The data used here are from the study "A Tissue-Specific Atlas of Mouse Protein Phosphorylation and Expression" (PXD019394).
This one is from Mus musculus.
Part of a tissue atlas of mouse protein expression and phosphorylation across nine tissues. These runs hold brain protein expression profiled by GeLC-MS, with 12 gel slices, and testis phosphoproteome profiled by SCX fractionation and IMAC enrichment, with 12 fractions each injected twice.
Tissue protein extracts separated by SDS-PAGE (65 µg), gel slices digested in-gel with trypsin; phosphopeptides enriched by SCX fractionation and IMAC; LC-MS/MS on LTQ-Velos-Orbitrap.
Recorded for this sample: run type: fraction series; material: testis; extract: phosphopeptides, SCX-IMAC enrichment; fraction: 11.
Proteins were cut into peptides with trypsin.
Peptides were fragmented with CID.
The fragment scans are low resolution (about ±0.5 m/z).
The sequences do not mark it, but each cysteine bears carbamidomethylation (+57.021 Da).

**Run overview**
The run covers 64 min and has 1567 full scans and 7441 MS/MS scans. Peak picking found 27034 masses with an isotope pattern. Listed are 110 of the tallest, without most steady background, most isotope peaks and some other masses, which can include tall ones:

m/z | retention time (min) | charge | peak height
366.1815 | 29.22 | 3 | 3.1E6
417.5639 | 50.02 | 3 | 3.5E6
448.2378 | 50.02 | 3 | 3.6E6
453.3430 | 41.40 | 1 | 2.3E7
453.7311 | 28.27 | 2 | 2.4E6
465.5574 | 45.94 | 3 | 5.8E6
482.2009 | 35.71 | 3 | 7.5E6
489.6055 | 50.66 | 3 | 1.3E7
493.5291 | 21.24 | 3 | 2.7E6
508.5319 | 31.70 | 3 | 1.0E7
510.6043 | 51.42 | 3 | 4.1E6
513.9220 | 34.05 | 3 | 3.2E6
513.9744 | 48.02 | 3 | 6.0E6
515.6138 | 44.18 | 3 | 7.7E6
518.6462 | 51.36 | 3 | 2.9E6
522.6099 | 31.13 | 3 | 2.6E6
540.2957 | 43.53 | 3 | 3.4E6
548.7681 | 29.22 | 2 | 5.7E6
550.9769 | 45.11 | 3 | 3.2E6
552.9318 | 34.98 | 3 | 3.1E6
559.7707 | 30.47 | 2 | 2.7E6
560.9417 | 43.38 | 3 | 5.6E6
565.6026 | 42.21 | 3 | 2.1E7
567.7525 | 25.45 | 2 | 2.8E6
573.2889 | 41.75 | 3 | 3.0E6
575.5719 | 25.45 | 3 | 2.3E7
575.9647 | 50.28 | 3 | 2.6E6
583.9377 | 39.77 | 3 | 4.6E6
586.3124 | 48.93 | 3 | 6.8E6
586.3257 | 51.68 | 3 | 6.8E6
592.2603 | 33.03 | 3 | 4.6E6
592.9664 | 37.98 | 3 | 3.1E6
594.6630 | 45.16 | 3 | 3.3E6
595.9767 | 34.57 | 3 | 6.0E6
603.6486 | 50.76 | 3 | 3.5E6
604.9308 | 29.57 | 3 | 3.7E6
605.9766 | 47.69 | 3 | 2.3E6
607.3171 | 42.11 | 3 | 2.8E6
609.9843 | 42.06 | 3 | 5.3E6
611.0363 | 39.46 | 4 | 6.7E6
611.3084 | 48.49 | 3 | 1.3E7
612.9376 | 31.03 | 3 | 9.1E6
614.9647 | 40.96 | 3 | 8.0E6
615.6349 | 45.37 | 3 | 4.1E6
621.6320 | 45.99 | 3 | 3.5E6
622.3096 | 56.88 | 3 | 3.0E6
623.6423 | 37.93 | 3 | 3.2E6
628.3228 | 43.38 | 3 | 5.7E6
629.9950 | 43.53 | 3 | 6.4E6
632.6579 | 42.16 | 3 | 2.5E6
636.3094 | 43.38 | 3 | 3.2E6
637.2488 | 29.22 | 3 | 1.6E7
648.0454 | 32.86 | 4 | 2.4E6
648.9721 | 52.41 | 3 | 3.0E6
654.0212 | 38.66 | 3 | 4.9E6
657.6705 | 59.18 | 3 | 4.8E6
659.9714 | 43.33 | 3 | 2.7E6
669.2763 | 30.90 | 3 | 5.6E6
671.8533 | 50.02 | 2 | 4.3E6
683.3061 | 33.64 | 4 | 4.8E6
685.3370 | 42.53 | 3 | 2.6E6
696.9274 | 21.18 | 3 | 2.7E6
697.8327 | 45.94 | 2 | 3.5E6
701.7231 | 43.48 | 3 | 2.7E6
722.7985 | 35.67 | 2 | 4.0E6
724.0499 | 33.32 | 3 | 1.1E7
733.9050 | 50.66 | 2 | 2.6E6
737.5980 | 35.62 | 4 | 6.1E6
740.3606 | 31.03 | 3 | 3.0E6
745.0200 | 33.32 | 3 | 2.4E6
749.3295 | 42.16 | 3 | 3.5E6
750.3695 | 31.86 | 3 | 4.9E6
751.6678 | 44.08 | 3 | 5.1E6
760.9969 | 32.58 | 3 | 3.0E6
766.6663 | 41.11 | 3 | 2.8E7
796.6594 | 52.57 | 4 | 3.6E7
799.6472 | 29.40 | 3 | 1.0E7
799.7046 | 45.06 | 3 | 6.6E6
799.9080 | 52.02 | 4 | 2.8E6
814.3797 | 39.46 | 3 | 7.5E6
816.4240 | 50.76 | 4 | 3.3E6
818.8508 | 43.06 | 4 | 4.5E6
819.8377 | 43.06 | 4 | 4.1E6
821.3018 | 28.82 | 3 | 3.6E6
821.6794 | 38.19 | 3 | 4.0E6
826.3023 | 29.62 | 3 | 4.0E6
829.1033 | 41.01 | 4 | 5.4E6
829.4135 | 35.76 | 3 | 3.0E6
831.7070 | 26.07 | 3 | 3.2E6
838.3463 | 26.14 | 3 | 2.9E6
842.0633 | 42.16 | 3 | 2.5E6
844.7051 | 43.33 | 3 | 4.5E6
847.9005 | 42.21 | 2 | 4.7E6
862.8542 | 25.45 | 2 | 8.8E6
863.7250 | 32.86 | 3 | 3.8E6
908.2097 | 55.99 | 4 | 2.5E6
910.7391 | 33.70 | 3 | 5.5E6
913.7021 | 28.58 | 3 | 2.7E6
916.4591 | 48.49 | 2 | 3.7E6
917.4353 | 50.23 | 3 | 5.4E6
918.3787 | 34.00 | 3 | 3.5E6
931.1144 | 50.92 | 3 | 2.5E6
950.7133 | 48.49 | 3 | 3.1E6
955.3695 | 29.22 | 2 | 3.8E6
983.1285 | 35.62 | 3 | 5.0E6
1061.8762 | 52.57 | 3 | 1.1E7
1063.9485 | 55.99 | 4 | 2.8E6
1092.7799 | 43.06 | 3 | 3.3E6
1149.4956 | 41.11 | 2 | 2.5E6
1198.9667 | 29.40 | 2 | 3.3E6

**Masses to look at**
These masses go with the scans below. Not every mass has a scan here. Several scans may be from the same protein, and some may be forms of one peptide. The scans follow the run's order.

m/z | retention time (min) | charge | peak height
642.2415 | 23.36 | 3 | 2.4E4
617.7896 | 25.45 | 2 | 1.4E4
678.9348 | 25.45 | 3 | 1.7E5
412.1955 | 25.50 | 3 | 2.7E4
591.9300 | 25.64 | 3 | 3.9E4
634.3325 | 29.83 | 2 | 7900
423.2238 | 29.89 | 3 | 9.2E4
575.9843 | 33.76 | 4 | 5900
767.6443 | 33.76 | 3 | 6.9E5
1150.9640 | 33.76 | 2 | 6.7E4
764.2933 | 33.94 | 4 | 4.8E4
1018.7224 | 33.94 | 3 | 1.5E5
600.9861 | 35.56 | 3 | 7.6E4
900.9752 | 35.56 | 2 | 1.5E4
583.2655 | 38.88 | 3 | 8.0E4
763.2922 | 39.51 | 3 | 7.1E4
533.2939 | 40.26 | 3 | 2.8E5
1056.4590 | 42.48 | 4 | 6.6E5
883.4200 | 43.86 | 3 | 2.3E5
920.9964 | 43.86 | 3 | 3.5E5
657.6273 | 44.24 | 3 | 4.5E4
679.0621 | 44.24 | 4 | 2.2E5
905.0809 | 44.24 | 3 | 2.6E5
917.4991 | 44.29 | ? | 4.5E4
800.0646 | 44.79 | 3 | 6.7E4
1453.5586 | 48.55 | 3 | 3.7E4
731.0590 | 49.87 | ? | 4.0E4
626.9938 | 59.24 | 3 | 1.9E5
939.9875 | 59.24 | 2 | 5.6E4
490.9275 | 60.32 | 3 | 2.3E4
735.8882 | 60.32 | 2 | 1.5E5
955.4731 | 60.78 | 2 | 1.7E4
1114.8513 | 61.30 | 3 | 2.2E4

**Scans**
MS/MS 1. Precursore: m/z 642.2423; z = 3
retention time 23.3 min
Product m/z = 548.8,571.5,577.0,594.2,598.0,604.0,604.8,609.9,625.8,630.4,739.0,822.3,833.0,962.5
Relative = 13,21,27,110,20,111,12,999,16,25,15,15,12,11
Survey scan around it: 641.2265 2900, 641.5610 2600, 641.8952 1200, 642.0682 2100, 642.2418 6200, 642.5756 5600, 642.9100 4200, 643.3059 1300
Putative peptide: S[+79.9663]NS[+79.9663]PENKYSDSTGHNK
Confidence in the match: 75%
Protein: WW domain-containing adapter protein with coiled-coil (Wac, Q924H7), if the peptide is right
Ions assigned: b5-H3PO4 = 577.0; prec-H3PO4+++ = 609.9

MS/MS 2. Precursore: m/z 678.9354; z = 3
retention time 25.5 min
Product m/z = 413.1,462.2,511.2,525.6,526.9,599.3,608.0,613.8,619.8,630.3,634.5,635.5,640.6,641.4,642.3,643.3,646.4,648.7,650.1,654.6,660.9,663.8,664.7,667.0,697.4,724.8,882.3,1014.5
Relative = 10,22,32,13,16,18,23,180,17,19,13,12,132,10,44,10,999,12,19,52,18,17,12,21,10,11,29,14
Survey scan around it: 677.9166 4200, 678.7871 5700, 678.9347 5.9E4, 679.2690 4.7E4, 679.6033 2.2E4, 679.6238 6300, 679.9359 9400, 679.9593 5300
Putative peptide: S[+79.9663]RS[+79.9663]RDSGDENEPIQER
Confidence in the match: 35%
Other possibilities: S[+79.9663]RSRDS[+79.9663]GDENEPIQER, probability 30%; SRS[+79.9663]RDS[+79.9663]GDENEPIQER, probability 20%
Protein: Palladin (Palld, Q9ET54)
Ions assigned (top candidate): b8-H3PO4++ = 462.2; b8++ = 511.2; y5 = 642.3; y5 isotope = 643.3; prec-H3PO4+++ = 646.4; b15-H3PO4++ = 882.3

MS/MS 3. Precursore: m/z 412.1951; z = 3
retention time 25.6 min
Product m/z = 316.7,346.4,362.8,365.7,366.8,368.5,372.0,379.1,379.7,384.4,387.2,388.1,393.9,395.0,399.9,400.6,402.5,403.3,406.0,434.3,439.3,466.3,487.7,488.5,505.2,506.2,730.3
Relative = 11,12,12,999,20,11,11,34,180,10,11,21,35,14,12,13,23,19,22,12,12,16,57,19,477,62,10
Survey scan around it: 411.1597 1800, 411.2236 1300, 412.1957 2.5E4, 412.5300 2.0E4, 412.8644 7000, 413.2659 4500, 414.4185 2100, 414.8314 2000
Putative peptide: HGAPAAPS[+79.9663]PPPR
Confidence in the match: 85%
Protein: TBC1 domain family member 10B (Tbc1d10b, Q8BHL3)
Ions assigned: y6++ = 365.7; prec-H3PO4+++ = 379.7; y8-H3PO4++ = 388.1; b6 = 505.2; b6 isotope = 506.2

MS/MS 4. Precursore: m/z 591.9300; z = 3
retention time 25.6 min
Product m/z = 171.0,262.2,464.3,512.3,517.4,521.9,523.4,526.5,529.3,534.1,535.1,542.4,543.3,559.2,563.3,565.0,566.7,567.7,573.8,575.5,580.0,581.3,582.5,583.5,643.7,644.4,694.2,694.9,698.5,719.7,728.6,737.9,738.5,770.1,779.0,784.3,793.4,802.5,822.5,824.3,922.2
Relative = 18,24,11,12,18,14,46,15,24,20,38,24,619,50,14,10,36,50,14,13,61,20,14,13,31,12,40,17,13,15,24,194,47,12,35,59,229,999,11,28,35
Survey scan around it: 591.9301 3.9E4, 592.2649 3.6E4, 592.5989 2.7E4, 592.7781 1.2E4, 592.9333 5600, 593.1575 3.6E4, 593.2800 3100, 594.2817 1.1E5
Putative peptide: AVESTDEDHQTDLDAK
Confidence in the match: 90%
Protein: HIRA-interacting protein 3 (Hirip3, Q8BLH7)
Ions assigned: y5-H2O = 543.3; y11++ = 643.7; y12++ = 694.2; y13++ = 737.9; b14++ = 779.0; y14-H2O++ = 793.4; y14++ = 802.5

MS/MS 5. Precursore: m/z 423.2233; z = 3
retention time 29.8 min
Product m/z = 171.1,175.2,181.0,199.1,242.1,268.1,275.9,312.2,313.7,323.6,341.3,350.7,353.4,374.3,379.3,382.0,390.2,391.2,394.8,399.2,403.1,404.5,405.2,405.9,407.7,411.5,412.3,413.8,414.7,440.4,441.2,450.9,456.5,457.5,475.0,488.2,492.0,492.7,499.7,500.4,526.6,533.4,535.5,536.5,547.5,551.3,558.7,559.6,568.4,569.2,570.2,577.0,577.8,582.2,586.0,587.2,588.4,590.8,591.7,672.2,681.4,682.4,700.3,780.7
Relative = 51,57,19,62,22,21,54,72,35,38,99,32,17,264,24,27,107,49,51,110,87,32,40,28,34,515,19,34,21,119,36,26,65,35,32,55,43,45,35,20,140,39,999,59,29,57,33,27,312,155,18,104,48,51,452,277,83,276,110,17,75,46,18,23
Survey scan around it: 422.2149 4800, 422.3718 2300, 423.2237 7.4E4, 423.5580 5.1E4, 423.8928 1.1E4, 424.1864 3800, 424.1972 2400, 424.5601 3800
Putative peptide: PTSAMVLQQHR
Confidence in the match: 99%
Protein: Piwi-like protein 2 (Piwil2, Q8CDG1)
Ions assigned: a2 = 171.1; y1 = 175.2; b2 = 199.1; b3-H2O = 268.1; y2 = 312.2; y5++ = 341.3; b7++ = 350.7; y3 = 440.4; y7++ = 456.5; b5 = 488.2; y8++ = 492.0; y9++ = 535.5; y4-NH3 = 551.3; y4 = 568.4; y4 isotope = 569.2; y10-H2O++ = 577.0; y10++ = 586.0; y5 = 681.4; b7 = 700.3

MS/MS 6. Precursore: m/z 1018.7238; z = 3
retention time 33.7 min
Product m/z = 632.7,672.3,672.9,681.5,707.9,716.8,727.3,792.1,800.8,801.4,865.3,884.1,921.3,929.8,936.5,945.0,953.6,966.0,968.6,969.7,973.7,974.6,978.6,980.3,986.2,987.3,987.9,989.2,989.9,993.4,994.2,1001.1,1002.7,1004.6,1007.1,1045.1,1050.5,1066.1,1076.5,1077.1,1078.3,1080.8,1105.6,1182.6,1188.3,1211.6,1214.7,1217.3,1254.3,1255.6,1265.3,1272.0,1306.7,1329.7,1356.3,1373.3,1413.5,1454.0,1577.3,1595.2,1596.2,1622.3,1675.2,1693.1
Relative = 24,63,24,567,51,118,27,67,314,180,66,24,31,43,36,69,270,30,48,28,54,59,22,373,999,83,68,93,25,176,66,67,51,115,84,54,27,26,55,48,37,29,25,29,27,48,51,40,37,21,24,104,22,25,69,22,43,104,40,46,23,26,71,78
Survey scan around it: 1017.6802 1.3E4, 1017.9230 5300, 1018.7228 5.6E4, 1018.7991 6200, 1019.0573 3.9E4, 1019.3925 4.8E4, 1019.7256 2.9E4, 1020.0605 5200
Putative peptide: T[+79.9663]QSDDS[+79.9663]GDDDEEPAAPADNSELHHTLK
Confidence in the match: 50%
Other possibilities: TQS[+79.9663]DDS[+79.9663]GDDDEEPAAPADNSELHHTLK, probability 40%
Protein: Oxysterol-binding protein 2 (Osbp2, Q5QNQ6)
Ions assigned (top candidate): y12++ = 681.5; y13++ = 716.8; b13-H3PO4++ = 727.3; y15++ = 800.8; b18-H2O++ = 980.3; prec-H3PO4+++ = 986.2; b18++ = 989.2; y19++ = 1045.1; y22++ = 1214.7; y23++ = 1272.0; y24++ = 1329.7; b12-H3PO4 = 1356.3; y25++ = 1373.3

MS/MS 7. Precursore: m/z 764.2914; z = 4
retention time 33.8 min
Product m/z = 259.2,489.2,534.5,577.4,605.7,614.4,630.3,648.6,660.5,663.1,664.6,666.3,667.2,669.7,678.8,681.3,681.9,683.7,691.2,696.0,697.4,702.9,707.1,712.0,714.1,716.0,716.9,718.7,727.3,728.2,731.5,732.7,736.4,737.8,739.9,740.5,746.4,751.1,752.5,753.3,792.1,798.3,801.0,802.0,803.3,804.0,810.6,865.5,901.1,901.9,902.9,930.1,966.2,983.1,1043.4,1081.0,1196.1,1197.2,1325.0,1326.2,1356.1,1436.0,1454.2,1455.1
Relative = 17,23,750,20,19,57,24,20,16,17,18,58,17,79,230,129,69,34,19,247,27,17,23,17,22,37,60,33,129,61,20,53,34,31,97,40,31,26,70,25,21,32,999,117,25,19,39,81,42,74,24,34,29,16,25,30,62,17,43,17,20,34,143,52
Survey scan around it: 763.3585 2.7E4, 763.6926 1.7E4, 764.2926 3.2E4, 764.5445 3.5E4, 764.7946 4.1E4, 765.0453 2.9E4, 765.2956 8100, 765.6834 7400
Putative peptide: T[+79.9663]QS[+79.9663]DDSGDDDEEPAAPADNSELHHTLK
Confidence in the match: 45%
Other possibilities: TQS[+79.9663]DDS[+79.9663]GDDDEEPAAPADNSELHHTLK, probability 25%; T[+79.9663]QSDDS[+79.9663]GDDDEEPAAPADNSELHHTLK, probability 15%
Protein: Oxysterol-binding protein 2 (Osbp2, Q5QNQ6)
Ions assigned (top candidate): y15+++ = 534.5; b12-H3PO4++ or a5 = 678.8; y12++ = 681.3; b6-H3PO4 = 696.0; b5 = 707.1; y13++ = 716.9; b13-H3PO4++ = 727.3; prec-H3PO4++++ = 739.9; y14++ = 752.5; b15-H3PO4++ = 798.3; y15++ = 801.0; y16++ = 865.5; y17++ = 930.1; b8 = 966.2; b9-H3PO4 = 983.1; b9 = 1081.0; b10 = 1196.1; b10 isotope = 1197.2; b11 = 1325.0; b11 isotope = 1326.2; b12-H3PO4 = 1356.1; b12 = 1454.2; b12 isotope = 1455.1

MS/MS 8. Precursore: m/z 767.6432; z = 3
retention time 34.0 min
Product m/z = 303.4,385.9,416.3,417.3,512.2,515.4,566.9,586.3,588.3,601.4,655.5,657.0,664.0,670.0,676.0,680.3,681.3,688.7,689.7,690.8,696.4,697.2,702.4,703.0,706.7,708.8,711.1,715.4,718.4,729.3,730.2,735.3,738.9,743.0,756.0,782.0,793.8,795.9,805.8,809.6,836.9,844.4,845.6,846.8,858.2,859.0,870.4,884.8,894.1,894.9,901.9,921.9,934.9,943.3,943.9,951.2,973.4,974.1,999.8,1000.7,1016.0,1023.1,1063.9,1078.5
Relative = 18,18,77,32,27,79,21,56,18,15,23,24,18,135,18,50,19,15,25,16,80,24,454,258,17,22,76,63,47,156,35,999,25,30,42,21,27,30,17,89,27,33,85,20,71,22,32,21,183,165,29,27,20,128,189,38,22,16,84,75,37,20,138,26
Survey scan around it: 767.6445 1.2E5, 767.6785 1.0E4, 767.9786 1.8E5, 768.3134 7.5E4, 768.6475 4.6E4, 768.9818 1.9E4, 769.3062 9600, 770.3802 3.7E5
Putative peptide: KQVREES[+79.9663]GS[+79.9663]S[+79.9663]EEEAVLQR
Confidence in the match: 90%
Protein: HIRA-interacting protein 3 (Hirip3, Q8BLH7)
Ions assigned: y3 = 416.3; y4 = 515.4; y5 = 586.3; b11-H3PO4++ = 680.3; y6 = 715.4; b11++ = 729.3; prec-H3PO4+++ = 735.3; y13-H3PO4++ = 782.0; b12++ = 793.8; b13-H3PO4++ = 809.6; y7 = 844.4; b14++ = 894.1; b15++ = 943.3; b16-H3PO4++ = 951.2; b16++ = 999.8; y16++ = 1023.1; b17++ = 1063.9

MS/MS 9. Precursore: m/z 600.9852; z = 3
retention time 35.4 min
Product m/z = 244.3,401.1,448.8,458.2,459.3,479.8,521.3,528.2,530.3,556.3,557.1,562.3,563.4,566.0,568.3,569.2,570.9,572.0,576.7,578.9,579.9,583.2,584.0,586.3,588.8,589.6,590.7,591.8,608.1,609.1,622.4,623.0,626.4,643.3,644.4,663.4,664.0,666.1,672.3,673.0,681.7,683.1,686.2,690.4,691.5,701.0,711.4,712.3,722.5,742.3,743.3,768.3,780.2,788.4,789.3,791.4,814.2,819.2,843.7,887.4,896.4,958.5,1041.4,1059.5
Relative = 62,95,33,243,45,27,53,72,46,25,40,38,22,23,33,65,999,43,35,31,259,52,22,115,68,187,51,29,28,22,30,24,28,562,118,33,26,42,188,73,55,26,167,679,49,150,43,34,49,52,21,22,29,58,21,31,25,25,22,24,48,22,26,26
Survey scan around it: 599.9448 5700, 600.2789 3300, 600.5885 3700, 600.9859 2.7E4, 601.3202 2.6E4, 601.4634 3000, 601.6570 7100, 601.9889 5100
Putative peptide: DSGKVTTVVATVGQGPER
Confidence in the match: 99%
Protein: Glycogen synthase kinase-3 alpha (Gsk3a, Q2NL51)
Ions assigned: y3 = 401.1; y4 = 458.2; y4 isotope = 459.3; b10++ = 479.8; b11++ = 530.3; y5-NH3 = 569.2; b12-H2O++ = 570.9; b12++ = 579.9; y5 = 586.3; y6 = 643.3; y6 isotope = 644.4; b14++ or b7-NH3 = 672.3; b15++ = 701.0; y7 = 742.3; y7 isotope = 743.3; b8 = 788.4; b8 isotope = 789.3; b9 = 887.4; b10 = 958.5; b11 = 1059.5

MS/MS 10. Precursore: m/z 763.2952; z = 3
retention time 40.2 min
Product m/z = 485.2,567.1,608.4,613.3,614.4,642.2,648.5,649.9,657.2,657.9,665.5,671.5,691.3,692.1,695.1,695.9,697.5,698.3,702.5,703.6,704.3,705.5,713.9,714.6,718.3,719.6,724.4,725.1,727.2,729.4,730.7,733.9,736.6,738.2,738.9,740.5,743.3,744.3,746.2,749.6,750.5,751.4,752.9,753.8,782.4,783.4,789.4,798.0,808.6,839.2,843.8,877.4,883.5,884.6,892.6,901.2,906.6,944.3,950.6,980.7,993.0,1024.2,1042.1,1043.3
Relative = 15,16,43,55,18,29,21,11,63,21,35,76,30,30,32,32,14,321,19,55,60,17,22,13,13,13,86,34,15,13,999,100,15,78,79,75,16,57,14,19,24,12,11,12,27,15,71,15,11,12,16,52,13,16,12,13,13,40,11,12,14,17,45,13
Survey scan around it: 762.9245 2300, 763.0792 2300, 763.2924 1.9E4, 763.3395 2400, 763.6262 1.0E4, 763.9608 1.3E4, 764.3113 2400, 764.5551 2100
Putative peptide: no peptide assigned

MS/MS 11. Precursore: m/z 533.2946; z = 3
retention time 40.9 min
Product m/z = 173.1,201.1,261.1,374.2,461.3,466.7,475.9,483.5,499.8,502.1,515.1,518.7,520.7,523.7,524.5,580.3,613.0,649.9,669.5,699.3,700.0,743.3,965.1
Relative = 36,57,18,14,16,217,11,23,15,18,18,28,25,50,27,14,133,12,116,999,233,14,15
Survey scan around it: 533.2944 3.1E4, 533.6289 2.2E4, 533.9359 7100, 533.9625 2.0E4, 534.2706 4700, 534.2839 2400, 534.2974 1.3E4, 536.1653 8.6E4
Putative peptide: SLRYLNISYNNLK
Confidence in the match: 90%
Protein: NACHT, LRR and PYD domains-containing protein 4B (Nlrp4b, Q8C6J9)
Ions assigned: a2 = 173.1; b2 = 201.1; y11+++ = 466.7; y8++ = 483.5; b10++ = 613.0; b11++ = 669.5; y11++ = 699.3

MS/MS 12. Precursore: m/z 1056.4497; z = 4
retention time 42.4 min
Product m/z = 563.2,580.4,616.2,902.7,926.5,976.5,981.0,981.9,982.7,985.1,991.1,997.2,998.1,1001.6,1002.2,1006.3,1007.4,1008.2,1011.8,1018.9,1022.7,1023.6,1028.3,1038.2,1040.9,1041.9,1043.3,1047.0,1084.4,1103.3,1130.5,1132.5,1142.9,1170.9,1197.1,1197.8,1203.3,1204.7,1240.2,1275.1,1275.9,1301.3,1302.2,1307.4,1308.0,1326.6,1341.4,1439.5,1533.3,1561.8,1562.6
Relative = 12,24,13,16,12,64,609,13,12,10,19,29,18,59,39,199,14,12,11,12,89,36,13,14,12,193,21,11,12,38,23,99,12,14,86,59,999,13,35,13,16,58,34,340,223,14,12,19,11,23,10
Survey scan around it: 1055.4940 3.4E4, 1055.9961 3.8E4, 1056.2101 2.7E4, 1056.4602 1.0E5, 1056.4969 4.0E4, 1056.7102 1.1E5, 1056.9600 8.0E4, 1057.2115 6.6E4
Putative peptide: NSTPSEPDSGQ[+0.9840]GPPAEEEEGEEEAAKEEAEAQGVRDHESL
Confidence in the match: 35%
Other possibilities: NSTPSEPDSGQGPPAEEEEGEEEAAKEEAEAQGVRDHESL as its M+1 isotope, probability 20%; N[+0.9840]STPSEPDSGQGPPAEEEEGEEEAAKEEAEAQGVRDHESL, probability 10%; NSTPSEPDSGQGPPAEEEEGEEEAAKEEAEAQ[+0.9840]GVRDHESL, probability 5%
Protein: Hepatoma-derived growth factor (Hdgf, P51859), if the peptide is right
Ions assigned (top candidate): y28+++ = 1022.7; y29+++ = 1041.9; a12 = 1130.5; y32+++ = 1132.5; y34-H2O+++ = 1197.1; y34+++ = 1203.3; y37+++ = 1307.4; y29++ = 1561.8

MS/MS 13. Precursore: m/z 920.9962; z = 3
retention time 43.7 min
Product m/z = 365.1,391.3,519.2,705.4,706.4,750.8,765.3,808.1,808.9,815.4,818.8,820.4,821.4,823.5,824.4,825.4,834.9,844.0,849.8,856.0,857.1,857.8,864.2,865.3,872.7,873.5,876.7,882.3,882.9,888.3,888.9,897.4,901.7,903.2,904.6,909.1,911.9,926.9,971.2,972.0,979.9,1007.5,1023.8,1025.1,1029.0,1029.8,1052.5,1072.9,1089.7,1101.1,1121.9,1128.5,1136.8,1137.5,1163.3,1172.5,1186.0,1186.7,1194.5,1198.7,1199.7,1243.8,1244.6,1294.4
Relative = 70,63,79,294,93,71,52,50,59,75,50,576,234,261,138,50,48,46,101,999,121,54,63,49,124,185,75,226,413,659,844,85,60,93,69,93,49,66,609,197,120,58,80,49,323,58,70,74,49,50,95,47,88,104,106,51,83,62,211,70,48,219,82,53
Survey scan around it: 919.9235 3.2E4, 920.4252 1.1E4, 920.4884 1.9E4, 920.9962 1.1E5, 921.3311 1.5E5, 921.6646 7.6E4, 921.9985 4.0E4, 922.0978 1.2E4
Putative peptide: not identified

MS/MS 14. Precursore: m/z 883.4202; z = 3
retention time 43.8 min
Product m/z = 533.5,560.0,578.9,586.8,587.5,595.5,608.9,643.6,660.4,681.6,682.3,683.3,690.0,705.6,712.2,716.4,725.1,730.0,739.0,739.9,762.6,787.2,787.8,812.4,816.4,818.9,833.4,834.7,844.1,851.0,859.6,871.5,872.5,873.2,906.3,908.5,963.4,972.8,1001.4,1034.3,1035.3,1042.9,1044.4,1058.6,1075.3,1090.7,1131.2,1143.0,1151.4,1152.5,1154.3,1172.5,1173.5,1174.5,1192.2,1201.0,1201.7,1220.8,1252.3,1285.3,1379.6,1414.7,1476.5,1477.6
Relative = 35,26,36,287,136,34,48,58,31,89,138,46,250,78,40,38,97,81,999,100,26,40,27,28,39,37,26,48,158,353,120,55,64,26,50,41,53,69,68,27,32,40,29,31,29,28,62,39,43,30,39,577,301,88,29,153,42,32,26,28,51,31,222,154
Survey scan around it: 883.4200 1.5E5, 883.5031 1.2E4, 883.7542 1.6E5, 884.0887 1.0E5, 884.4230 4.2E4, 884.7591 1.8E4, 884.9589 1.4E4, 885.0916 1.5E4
Putative peptide: SSNSHS[+79.9663]PEKSLEIPLEQGDSVVTK
Confidence in the match: 60%
Other possibilities: SSNS[+79.9663]HSPEKSLEIPLEQGDSVVTK, probability 20%; SS[+79.9663]NSHSPEKSLEIPLEQGDSVVTK, probability 10%; S[+79.9663]SNSHSPEKSLEIPLEQGDSVVTK, probability 10%
Protein: RING finger protein 17 (Rnf17, Q99MV7)
Ions assigned (top candidate): y11++ = 586.8; b12++ = 682.3; b13-H3PO4++ = 690.0; b13-H2O++ = 730.0; b13++ = 739.0; y8 = 833.4; b15++ = 844.1; prec-H3PO4+++ = 851.0; b16-H3PO4++ = 859.6; b8 = 906.3; b16++ = 908.5; b9 = 1034.3; b21++ = 1151.4; y11 = 1172.5; y11 isotope = 1173.5; b22++ = 1201.0; y13 = 1414.7; b13 = 1476.5; b13 isotope = 1477.6

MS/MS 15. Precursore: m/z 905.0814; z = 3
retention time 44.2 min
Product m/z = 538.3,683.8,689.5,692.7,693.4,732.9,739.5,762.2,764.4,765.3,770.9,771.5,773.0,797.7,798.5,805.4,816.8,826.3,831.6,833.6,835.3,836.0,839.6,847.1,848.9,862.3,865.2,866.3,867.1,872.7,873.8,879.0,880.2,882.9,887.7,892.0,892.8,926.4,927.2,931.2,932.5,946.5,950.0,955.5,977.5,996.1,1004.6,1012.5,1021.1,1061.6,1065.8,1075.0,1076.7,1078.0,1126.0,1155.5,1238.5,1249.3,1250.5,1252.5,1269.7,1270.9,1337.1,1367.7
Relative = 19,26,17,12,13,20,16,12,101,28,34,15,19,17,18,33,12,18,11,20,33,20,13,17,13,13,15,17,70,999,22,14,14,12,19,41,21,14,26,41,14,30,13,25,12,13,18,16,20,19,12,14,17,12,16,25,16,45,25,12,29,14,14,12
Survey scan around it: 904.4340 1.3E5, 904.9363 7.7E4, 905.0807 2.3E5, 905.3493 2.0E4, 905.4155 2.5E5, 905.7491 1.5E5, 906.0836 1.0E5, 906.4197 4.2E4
Putative peptide: LGEYEDVSKVEKYEIS[+79.9663]PEAYER
Confidence in the match: 99%
Protein: Tubulin-folding cofactor B (Tbcb, Q9D1E6)
Ions assigned: y11-H3PO4++ = 683.8; y11++ = 732.9; y6 = 764.4; y6 isotope = 765.3; b13++ = 770.9; y19+++ = 805.4; b14++ = 835.3; prec-H3PO4+++ = 872.7; b15++ = 892.0; y7 = 931.2; y8-H3PO4 = 946.5; b11 = 1249.3

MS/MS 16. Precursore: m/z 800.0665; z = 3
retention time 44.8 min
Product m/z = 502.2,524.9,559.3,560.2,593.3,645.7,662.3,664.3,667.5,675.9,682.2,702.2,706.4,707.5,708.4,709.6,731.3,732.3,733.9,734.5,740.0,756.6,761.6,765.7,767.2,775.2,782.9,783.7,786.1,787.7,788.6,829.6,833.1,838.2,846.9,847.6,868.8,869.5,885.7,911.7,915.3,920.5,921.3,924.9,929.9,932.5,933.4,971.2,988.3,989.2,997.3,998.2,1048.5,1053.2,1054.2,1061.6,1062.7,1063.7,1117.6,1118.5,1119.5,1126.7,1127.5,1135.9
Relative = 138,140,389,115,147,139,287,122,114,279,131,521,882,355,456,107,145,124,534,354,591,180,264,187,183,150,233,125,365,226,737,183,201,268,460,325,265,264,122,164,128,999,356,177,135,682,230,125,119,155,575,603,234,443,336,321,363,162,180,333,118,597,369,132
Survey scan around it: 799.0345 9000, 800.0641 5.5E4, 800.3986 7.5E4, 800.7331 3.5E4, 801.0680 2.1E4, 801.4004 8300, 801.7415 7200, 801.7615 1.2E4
Putative peptide: YLQEQNRPYSAQDVFGNLQK
Confidence in the match: 99%
Protein: Homologous-pairing protein 2 homolog (Psmc3ip, O35047)
Ions assigned: y4 = 502.2; y9++ = 524.9; y5 = 559.3; b5 = 662.3; b11++ = 675.9; y6 = 706.4; y6 isotope = 707.5; y13++ = 733.9; b12++ = 740.0; b14++ = 846.9; y8 = 920.5; y8 isotope = 921.3; b7 = 932.5; b7 isotope = 933.4; y9 = 1048.5; y18++ = 1061.6; b18++ = 1062.7; y19++ = 1118.5; b19++ = 1126.7

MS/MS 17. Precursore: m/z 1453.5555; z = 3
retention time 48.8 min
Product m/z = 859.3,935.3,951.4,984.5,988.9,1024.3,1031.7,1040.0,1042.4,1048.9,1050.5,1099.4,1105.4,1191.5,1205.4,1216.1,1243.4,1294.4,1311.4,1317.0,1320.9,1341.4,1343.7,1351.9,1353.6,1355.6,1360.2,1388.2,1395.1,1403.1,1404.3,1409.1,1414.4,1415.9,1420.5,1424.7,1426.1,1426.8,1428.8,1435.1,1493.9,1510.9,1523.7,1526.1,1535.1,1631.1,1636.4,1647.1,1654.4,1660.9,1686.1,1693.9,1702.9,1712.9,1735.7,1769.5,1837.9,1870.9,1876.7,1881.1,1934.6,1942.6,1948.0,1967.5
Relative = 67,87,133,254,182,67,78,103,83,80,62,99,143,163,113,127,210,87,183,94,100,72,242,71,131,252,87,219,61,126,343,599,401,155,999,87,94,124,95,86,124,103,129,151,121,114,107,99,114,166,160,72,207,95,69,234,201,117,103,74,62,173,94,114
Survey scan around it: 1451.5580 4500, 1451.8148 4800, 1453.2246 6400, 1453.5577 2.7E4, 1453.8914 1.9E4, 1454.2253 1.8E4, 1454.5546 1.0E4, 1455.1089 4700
Putative peptide: NVS[+79.9663]YKEDDDFETDS[+79.9663]DDLIEMTGEGGDEQQDNSETIEK as its M+1 isotope
Confidence in the match: 25%
Other possibilities: NVSYKEDDDFET[+79.9663]DS[+79.9663]DDLIEMTGEGGDEQQDNSETIEK as its M+1 isotope, probability 20%; NVSYKEDDDFETDS[+79.9663]DDLIEMT[+79.9663]GEGGDEQQDNSETIEK as its M+1 isotope, probability 10%; NVS[+79.9663]YKEDDDFETDSDDLIEMT[+79.9663]GEGGDEQQDNSETIEK as its M+1 isotope, probability 10%
Protein: Chromodomain-helicase-DNA-binding protein 2 (Chd2, E9PZM4), if the peptide is right
Ions assigned (top candidate): y8 = 935.3; y18++ = 984.5; y19++ = 1048.9; y20++ = 1105.4; y10 = 1191.5; y25-H2O++ = 1409.1; prec-H3PO4+++ = 1420.5; b24-H2O++ = 1424.7; b12 = 1523.7; b27-H3PO4++ = 1535.1; y16 = 1735.7; b30++ = 1769.5; b33++ = 1934.6

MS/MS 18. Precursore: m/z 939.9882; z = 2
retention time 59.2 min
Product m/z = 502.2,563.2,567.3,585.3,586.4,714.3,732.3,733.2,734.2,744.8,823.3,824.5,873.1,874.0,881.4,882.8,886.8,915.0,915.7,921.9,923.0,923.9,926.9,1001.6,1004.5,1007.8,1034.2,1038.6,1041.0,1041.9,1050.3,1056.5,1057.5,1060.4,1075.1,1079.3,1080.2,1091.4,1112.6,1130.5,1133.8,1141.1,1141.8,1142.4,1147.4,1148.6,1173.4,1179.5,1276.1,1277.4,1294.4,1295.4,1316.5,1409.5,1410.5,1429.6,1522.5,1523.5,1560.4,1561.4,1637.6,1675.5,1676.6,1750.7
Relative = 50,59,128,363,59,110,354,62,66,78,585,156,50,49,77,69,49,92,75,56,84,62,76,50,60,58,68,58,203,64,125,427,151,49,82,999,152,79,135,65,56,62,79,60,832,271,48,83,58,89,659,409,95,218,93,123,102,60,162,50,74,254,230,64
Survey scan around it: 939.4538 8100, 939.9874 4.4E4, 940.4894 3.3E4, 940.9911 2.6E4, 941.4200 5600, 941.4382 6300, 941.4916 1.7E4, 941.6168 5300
Putative peptide: KLDLDFPNLPYLMDGK
Confidence in the match: 99%
Protein: Glutathione S-transferase Mu 5 (Gstm5, P48774)
Ions assigned: y5 = 563.2; b5-H2O = 567.3; b5 = 585.3; b5 isotope = 586.4; b6-H2O = 714.3; b6 = 732.3; b6 isotope = 733.2; y7 = 823.3; y7 isotope = 824.5; y9 = 1050.3; b9 = 1056.5; b9 isotope = 1057.5; y10-NH3 = 1130.5; y10 = 1147.4; y10 isotope = 1148.6; y11-NH3 = 1277.4; y11 = 1294.4; y11 isotope = 1295.4; b11 = 1316.5; y12 = 1409.5; y12 isotope = 1410.5; b12 = 1429.6; y13 = 1522.5; y13 isotope = 1523.5; y14 = 1637.6; b14 = 1675.5; b14 isotope = 1676.6; y15 = 1750.7

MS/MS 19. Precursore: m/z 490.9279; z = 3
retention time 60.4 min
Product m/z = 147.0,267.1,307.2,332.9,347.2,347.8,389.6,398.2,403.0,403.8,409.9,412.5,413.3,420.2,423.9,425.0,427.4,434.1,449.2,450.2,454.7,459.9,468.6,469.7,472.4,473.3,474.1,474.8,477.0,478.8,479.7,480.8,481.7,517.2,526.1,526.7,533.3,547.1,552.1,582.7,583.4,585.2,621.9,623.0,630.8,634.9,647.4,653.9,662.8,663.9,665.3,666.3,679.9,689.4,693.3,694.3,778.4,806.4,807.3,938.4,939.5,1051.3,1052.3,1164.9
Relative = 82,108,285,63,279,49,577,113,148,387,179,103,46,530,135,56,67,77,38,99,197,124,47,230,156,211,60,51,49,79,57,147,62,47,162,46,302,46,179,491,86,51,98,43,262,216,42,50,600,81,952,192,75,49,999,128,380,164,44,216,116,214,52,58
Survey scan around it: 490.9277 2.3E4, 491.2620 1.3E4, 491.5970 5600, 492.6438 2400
Putative peptide: PIPDELLCLICK
Confidence in the match: 99%
Protein: E3 ubiquitin-protein ligase RBBP6 (Rbbp6, P97868)
Ions assigned: y1 = 147.0; y4++ = 267.1; y2 = 307.2; y5++ = 347.2; b7++ = 389.6; y6++ = 403.8; y3 = 420.2; b8++ = 469.7; b9-H2O++ = 517.2; b9++ = 526.1; y4 = 533.3; b5 = 552.1; b10++ or y9++ = 582.7; y10-H2O++ = 621.9; y10++ = 630.8; b6-H2O = 647.4; b11-H2O++ = 653.9; b11++ = 662.8; b6 = 665.3; b6 isotope = 666.3; y5 = 693.3; y5 isotope = 694.3; b7 = 778.4; y6 = 806.4; y6 isotope = 807.3; b8 = 938.4; b8 isotope = 939.5; b9 = 1051.3; b9 isotope = 1052.3

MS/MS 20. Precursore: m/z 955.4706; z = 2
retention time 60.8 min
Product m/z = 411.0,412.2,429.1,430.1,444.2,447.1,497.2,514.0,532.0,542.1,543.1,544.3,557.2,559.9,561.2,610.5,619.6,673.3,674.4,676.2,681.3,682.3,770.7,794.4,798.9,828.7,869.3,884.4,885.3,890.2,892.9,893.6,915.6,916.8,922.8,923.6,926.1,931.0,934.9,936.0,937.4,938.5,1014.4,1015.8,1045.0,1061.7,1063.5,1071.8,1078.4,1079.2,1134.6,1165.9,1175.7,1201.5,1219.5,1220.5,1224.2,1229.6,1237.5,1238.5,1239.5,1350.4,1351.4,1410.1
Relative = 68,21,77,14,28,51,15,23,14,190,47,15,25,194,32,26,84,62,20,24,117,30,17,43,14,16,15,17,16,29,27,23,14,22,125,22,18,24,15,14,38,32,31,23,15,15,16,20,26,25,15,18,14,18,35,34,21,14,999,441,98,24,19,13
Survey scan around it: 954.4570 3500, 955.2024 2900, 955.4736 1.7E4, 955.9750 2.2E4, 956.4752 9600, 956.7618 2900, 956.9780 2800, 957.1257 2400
Putative peptide: [-17.0265]-QFSTLIPWCLPHTGNR
Confidence in the match: 90%
Protein: DNA (cytosine-5)-methyltransferase 1 (Dnmt1, P13864)
Ions assigned: b5-H2O = 542.1; b5-H2O isotope = 543.1; y10++ = 619.6; b6 = 673.3; b6 isotope = 674.4; y6 = 681.3; y6 isotope = 682.3; y7 = 794.4; y8-NH3 = 937.4; y10-H2O = 1219.5; y10 = 1237.5; y10 isotope = 1238.5

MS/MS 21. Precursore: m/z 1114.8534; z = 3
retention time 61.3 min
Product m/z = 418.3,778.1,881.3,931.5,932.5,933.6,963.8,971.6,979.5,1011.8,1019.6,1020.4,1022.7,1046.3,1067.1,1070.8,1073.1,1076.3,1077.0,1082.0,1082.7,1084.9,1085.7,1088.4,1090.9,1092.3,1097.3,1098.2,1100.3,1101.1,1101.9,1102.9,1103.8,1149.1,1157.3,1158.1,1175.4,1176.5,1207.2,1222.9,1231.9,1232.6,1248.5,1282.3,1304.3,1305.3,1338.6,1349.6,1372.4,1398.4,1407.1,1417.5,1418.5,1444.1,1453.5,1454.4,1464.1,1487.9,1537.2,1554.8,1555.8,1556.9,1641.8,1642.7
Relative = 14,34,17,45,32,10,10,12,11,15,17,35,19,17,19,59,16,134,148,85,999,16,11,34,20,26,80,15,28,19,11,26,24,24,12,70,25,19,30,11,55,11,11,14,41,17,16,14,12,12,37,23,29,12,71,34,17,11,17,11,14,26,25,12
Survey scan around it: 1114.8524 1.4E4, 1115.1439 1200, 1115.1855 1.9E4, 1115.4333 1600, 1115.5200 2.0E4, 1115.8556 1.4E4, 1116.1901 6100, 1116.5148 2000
Putative peptide: RNSGSS[+79.9663]LVSSSSASSNLSHLEEDTWILWGR
Confidence in the match: 35%
Other possibilities: RNSGS[+79.9663]SLVSSSSASSNLSHLEEDTWILWGR, probability 25%; RNS[+79.9663]GSSLVSSSSASSNLSHLEEDTWILWGR, probability 15%; RNSGSSLVS[+79.9663]SSSASSNLSHLEEDTWILWGR, probability 5%
Protein: Ecotropic viral integration site 5 like (Evi5l, H3BKQ3), if the peptide is right
Ions assigned (top candidate): y12++ = 778.1; y7 = 931.5; y7 isotope = 932.5; b20++ = 1020.4; b21-NH3++ = 1076.3; prec-H3PO4+++ = 1082.7; b22-H3PO4++ = 1100.3; b22++ = 1149.1; y9 = 1175.4; y9 isotope = 1176.5; y22++ = 1231.9; b26++ = 1407.1; y11 = 1417.5; y13 = 1641.8; y13 isotope = 1642.7

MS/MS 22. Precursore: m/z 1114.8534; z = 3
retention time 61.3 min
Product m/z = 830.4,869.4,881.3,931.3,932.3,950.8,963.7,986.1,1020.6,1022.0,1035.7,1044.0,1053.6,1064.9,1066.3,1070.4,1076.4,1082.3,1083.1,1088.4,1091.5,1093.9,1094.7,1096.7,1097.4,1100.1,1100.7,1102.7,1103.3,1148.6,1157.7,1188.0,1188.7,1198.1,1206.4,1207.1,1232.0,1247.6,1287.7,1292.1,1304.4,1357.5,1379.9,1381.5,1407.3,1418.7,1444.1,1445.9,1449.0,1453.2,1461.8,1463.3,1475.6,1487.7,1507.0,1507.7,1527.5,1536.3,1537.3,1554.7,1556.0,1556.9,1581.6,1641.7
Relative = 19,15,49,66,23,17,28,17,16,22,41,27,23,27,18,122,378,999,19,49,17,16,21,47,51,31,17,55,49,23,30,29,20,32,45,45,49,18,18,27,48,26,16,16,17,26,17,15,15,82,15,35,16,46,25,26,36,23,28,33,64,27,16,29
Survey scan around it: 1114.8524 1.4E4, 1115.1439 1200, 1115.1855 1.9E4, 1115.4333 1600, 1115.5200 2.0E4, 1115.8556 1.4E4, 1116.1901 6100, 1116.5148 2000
Putative peptide: RNSGSS[+79.9663]LVSSSSASSNLSHLEEDTWILWGR
Confidence in the match: 30%
Other possibilities: RNSGS[+79.9663]SLVSSSSASSNLSHLEEDTWILWGR, probability 30%; RNS[+79.9663]GSSLVSSSSASSNLSHLEEDTWILWGR, probability 30%
Protein: Ecotropic viral integration site 5 like (Evi5l, H3BKQ3)
Ions assigned (top candidate): b8 = 881.3; y17++ = 1022.0; b21-H3PO4++ = 1035.7; b21-NH3++ = 1076.4; prec-H3PO4+++ = 1082.3; b22-H3PO4++ = 1100.1; b23-H3PO4++ = 1157.7; y21++ = 1188.0; b23++ = 1206.4; b26-H3PO4++ = 1357.5; b27++ = 1463.3; y28-H3PO4++ = 1487.7; b28-H3PO4++ = 1507.7; y12 = 1554.7; y13 = 1641.7

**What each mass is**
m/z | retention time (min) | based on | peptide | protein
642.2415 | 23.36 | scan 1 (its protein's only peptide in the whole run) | S[+79.9663]NS[+79.9663]PENKYSDSTGHNK (uncertain) | Wac, if the peptide is right (rests on one peptide)
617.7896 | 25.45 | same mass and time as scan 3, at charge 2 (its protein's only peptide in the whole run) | HGAPAAPS[+79.9663]PPPR | Tbc1d10b (rests on one peptide)
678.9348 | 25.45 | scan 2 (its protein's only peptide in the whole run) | S[+79.9663]RS[+79.9663]RDSGDENEPIQER (site uncertain) | Palld (rests on one peptide)
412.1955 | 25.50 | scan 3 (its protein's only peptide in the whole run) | HGAPAAPS[+79.9663]PPPR | Tbc1d10b (rests on one peptide)
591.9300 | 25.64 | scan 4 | AVESTDEDHQTDLDAK | Hirip3
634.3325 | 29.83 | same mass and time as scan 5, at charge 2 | PTSAMVLQQHR | Piwil2
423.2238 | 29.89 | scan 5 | PTSAMVLQQHR | Piwil2
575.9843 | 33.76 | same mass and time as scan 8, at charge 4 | KQVREES[+79.9663]GS[+79.9663]S[+79.9663]EEEAVLQR | Hirip3
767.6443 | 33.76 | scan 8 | KQVREES[+79.9663]GS[+79.9663]S[+79.9663]EEEAVLQR | Hirip3
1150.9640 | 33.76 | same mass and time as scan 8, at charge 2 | KQVREES[+79.9663]GS[+79.9663]S[+79.9663]EEEAVLQR | Hirip3
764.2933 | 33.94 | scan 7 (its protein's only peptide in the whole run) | T[+79.9663]QS[+79.9663]DDSGDDDEEPAAPADNSELHHTLK (site uncertain) | Osbp2 (rests on one peptide)
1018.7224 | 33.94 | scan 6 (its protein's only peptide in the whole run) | T[+79.9663]QSDDS[+79.9663]GDDDEEPAAPADNSELHHTLK (site uncertain) | Osbp2 (rests on one peptide)
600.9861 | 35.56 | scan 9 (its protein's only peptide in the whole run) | DSGKVTTVVATVGQGPER | Gsk3a (rests on one peptide)
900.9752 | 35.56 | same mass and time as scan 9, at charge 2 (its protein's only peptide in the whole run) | DSGKVTTVVATVGQGPER | Gsk3a (rests on one peptide)
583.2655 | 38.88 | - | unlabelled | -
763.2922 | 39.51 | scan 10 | unlabelled | -
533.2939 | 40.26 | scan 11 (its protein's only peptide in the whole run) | SLRYLNISYNNLK | Nlrp4b (rests on one peptide)
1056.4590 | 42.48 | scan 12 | NSTPSEPDSGQ[+0.9840]GPPAEEEEGEEEAAKEEAEAQGVRDHESL (only a guess) | Hdgf, if the peptide is right
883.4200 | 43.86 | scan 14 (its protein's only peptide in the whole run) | SSNSHS[+79.9663]PEKSLEIPLEQGDSVVTK (site uncertain) | Rnf17 (rests on one peptide)
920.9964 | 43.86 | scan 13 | unlabelled | -
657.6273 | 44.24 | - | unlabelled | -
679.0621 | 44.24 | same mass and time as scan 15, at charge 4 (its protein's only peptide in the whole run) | LGEYEDVSKVEKYEIS[+79.9663]PEAYER | Tbcb (rests on one peptide)
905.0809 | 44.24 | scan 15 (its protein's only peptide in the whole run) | LGEYEDVSKVEKYEIS[+79.9663]PEAYER | Tbcb (rests on one peptide)
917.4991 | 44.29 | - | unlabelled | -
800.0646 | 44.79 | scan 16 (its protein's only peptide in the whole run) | YLQEQNRPYSAQDVFGNLQK | Psmc3ip (rests on one peptide)
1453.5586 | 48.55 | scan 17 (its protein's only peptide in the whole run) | NVS[+79.9663]YKEDDDFETDS[+79.9663]DDLIEMTGEGGDEQQDNSETIEK as its M+1 isotope (only a guess) | Chd2, if the peptide is right (rests on one peptide)
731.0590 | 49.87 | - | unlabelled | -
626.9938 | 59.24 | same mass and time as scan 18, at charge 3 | KLDLDFPNLPYLMDGK | Gstm5
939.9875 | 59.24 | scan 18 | KLDLDFPNLPYLMDGK | Gstm5
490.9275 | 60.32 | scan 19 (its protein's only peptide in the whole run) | PIPDELLCLICK | Rbbp6 (rests on one peptide)
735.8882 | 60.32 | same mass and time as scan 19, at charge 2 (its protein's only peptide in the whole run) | PIPDELLCLICK | Rbbp6 (rests on one peptide)
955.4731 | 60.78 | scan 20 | [-17.0265]-QFSTLIPWCLPHTGNR | Dnmt1
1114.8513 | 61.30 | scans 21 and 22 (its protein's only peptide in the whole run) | RNSGSS[+79.9663]LVSSSSASSNLSHLEEDTWILWGR (only a guess) | Evi5l, if the peptide is right (rests on one peptide)

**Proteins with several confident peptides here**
- Scans 4 and 8: 2 peptides of HIRA-interacting protein 3 (Hirip3, Q8BLH7). These scans cover residues 131-146 and 199-216 of its 601 residues.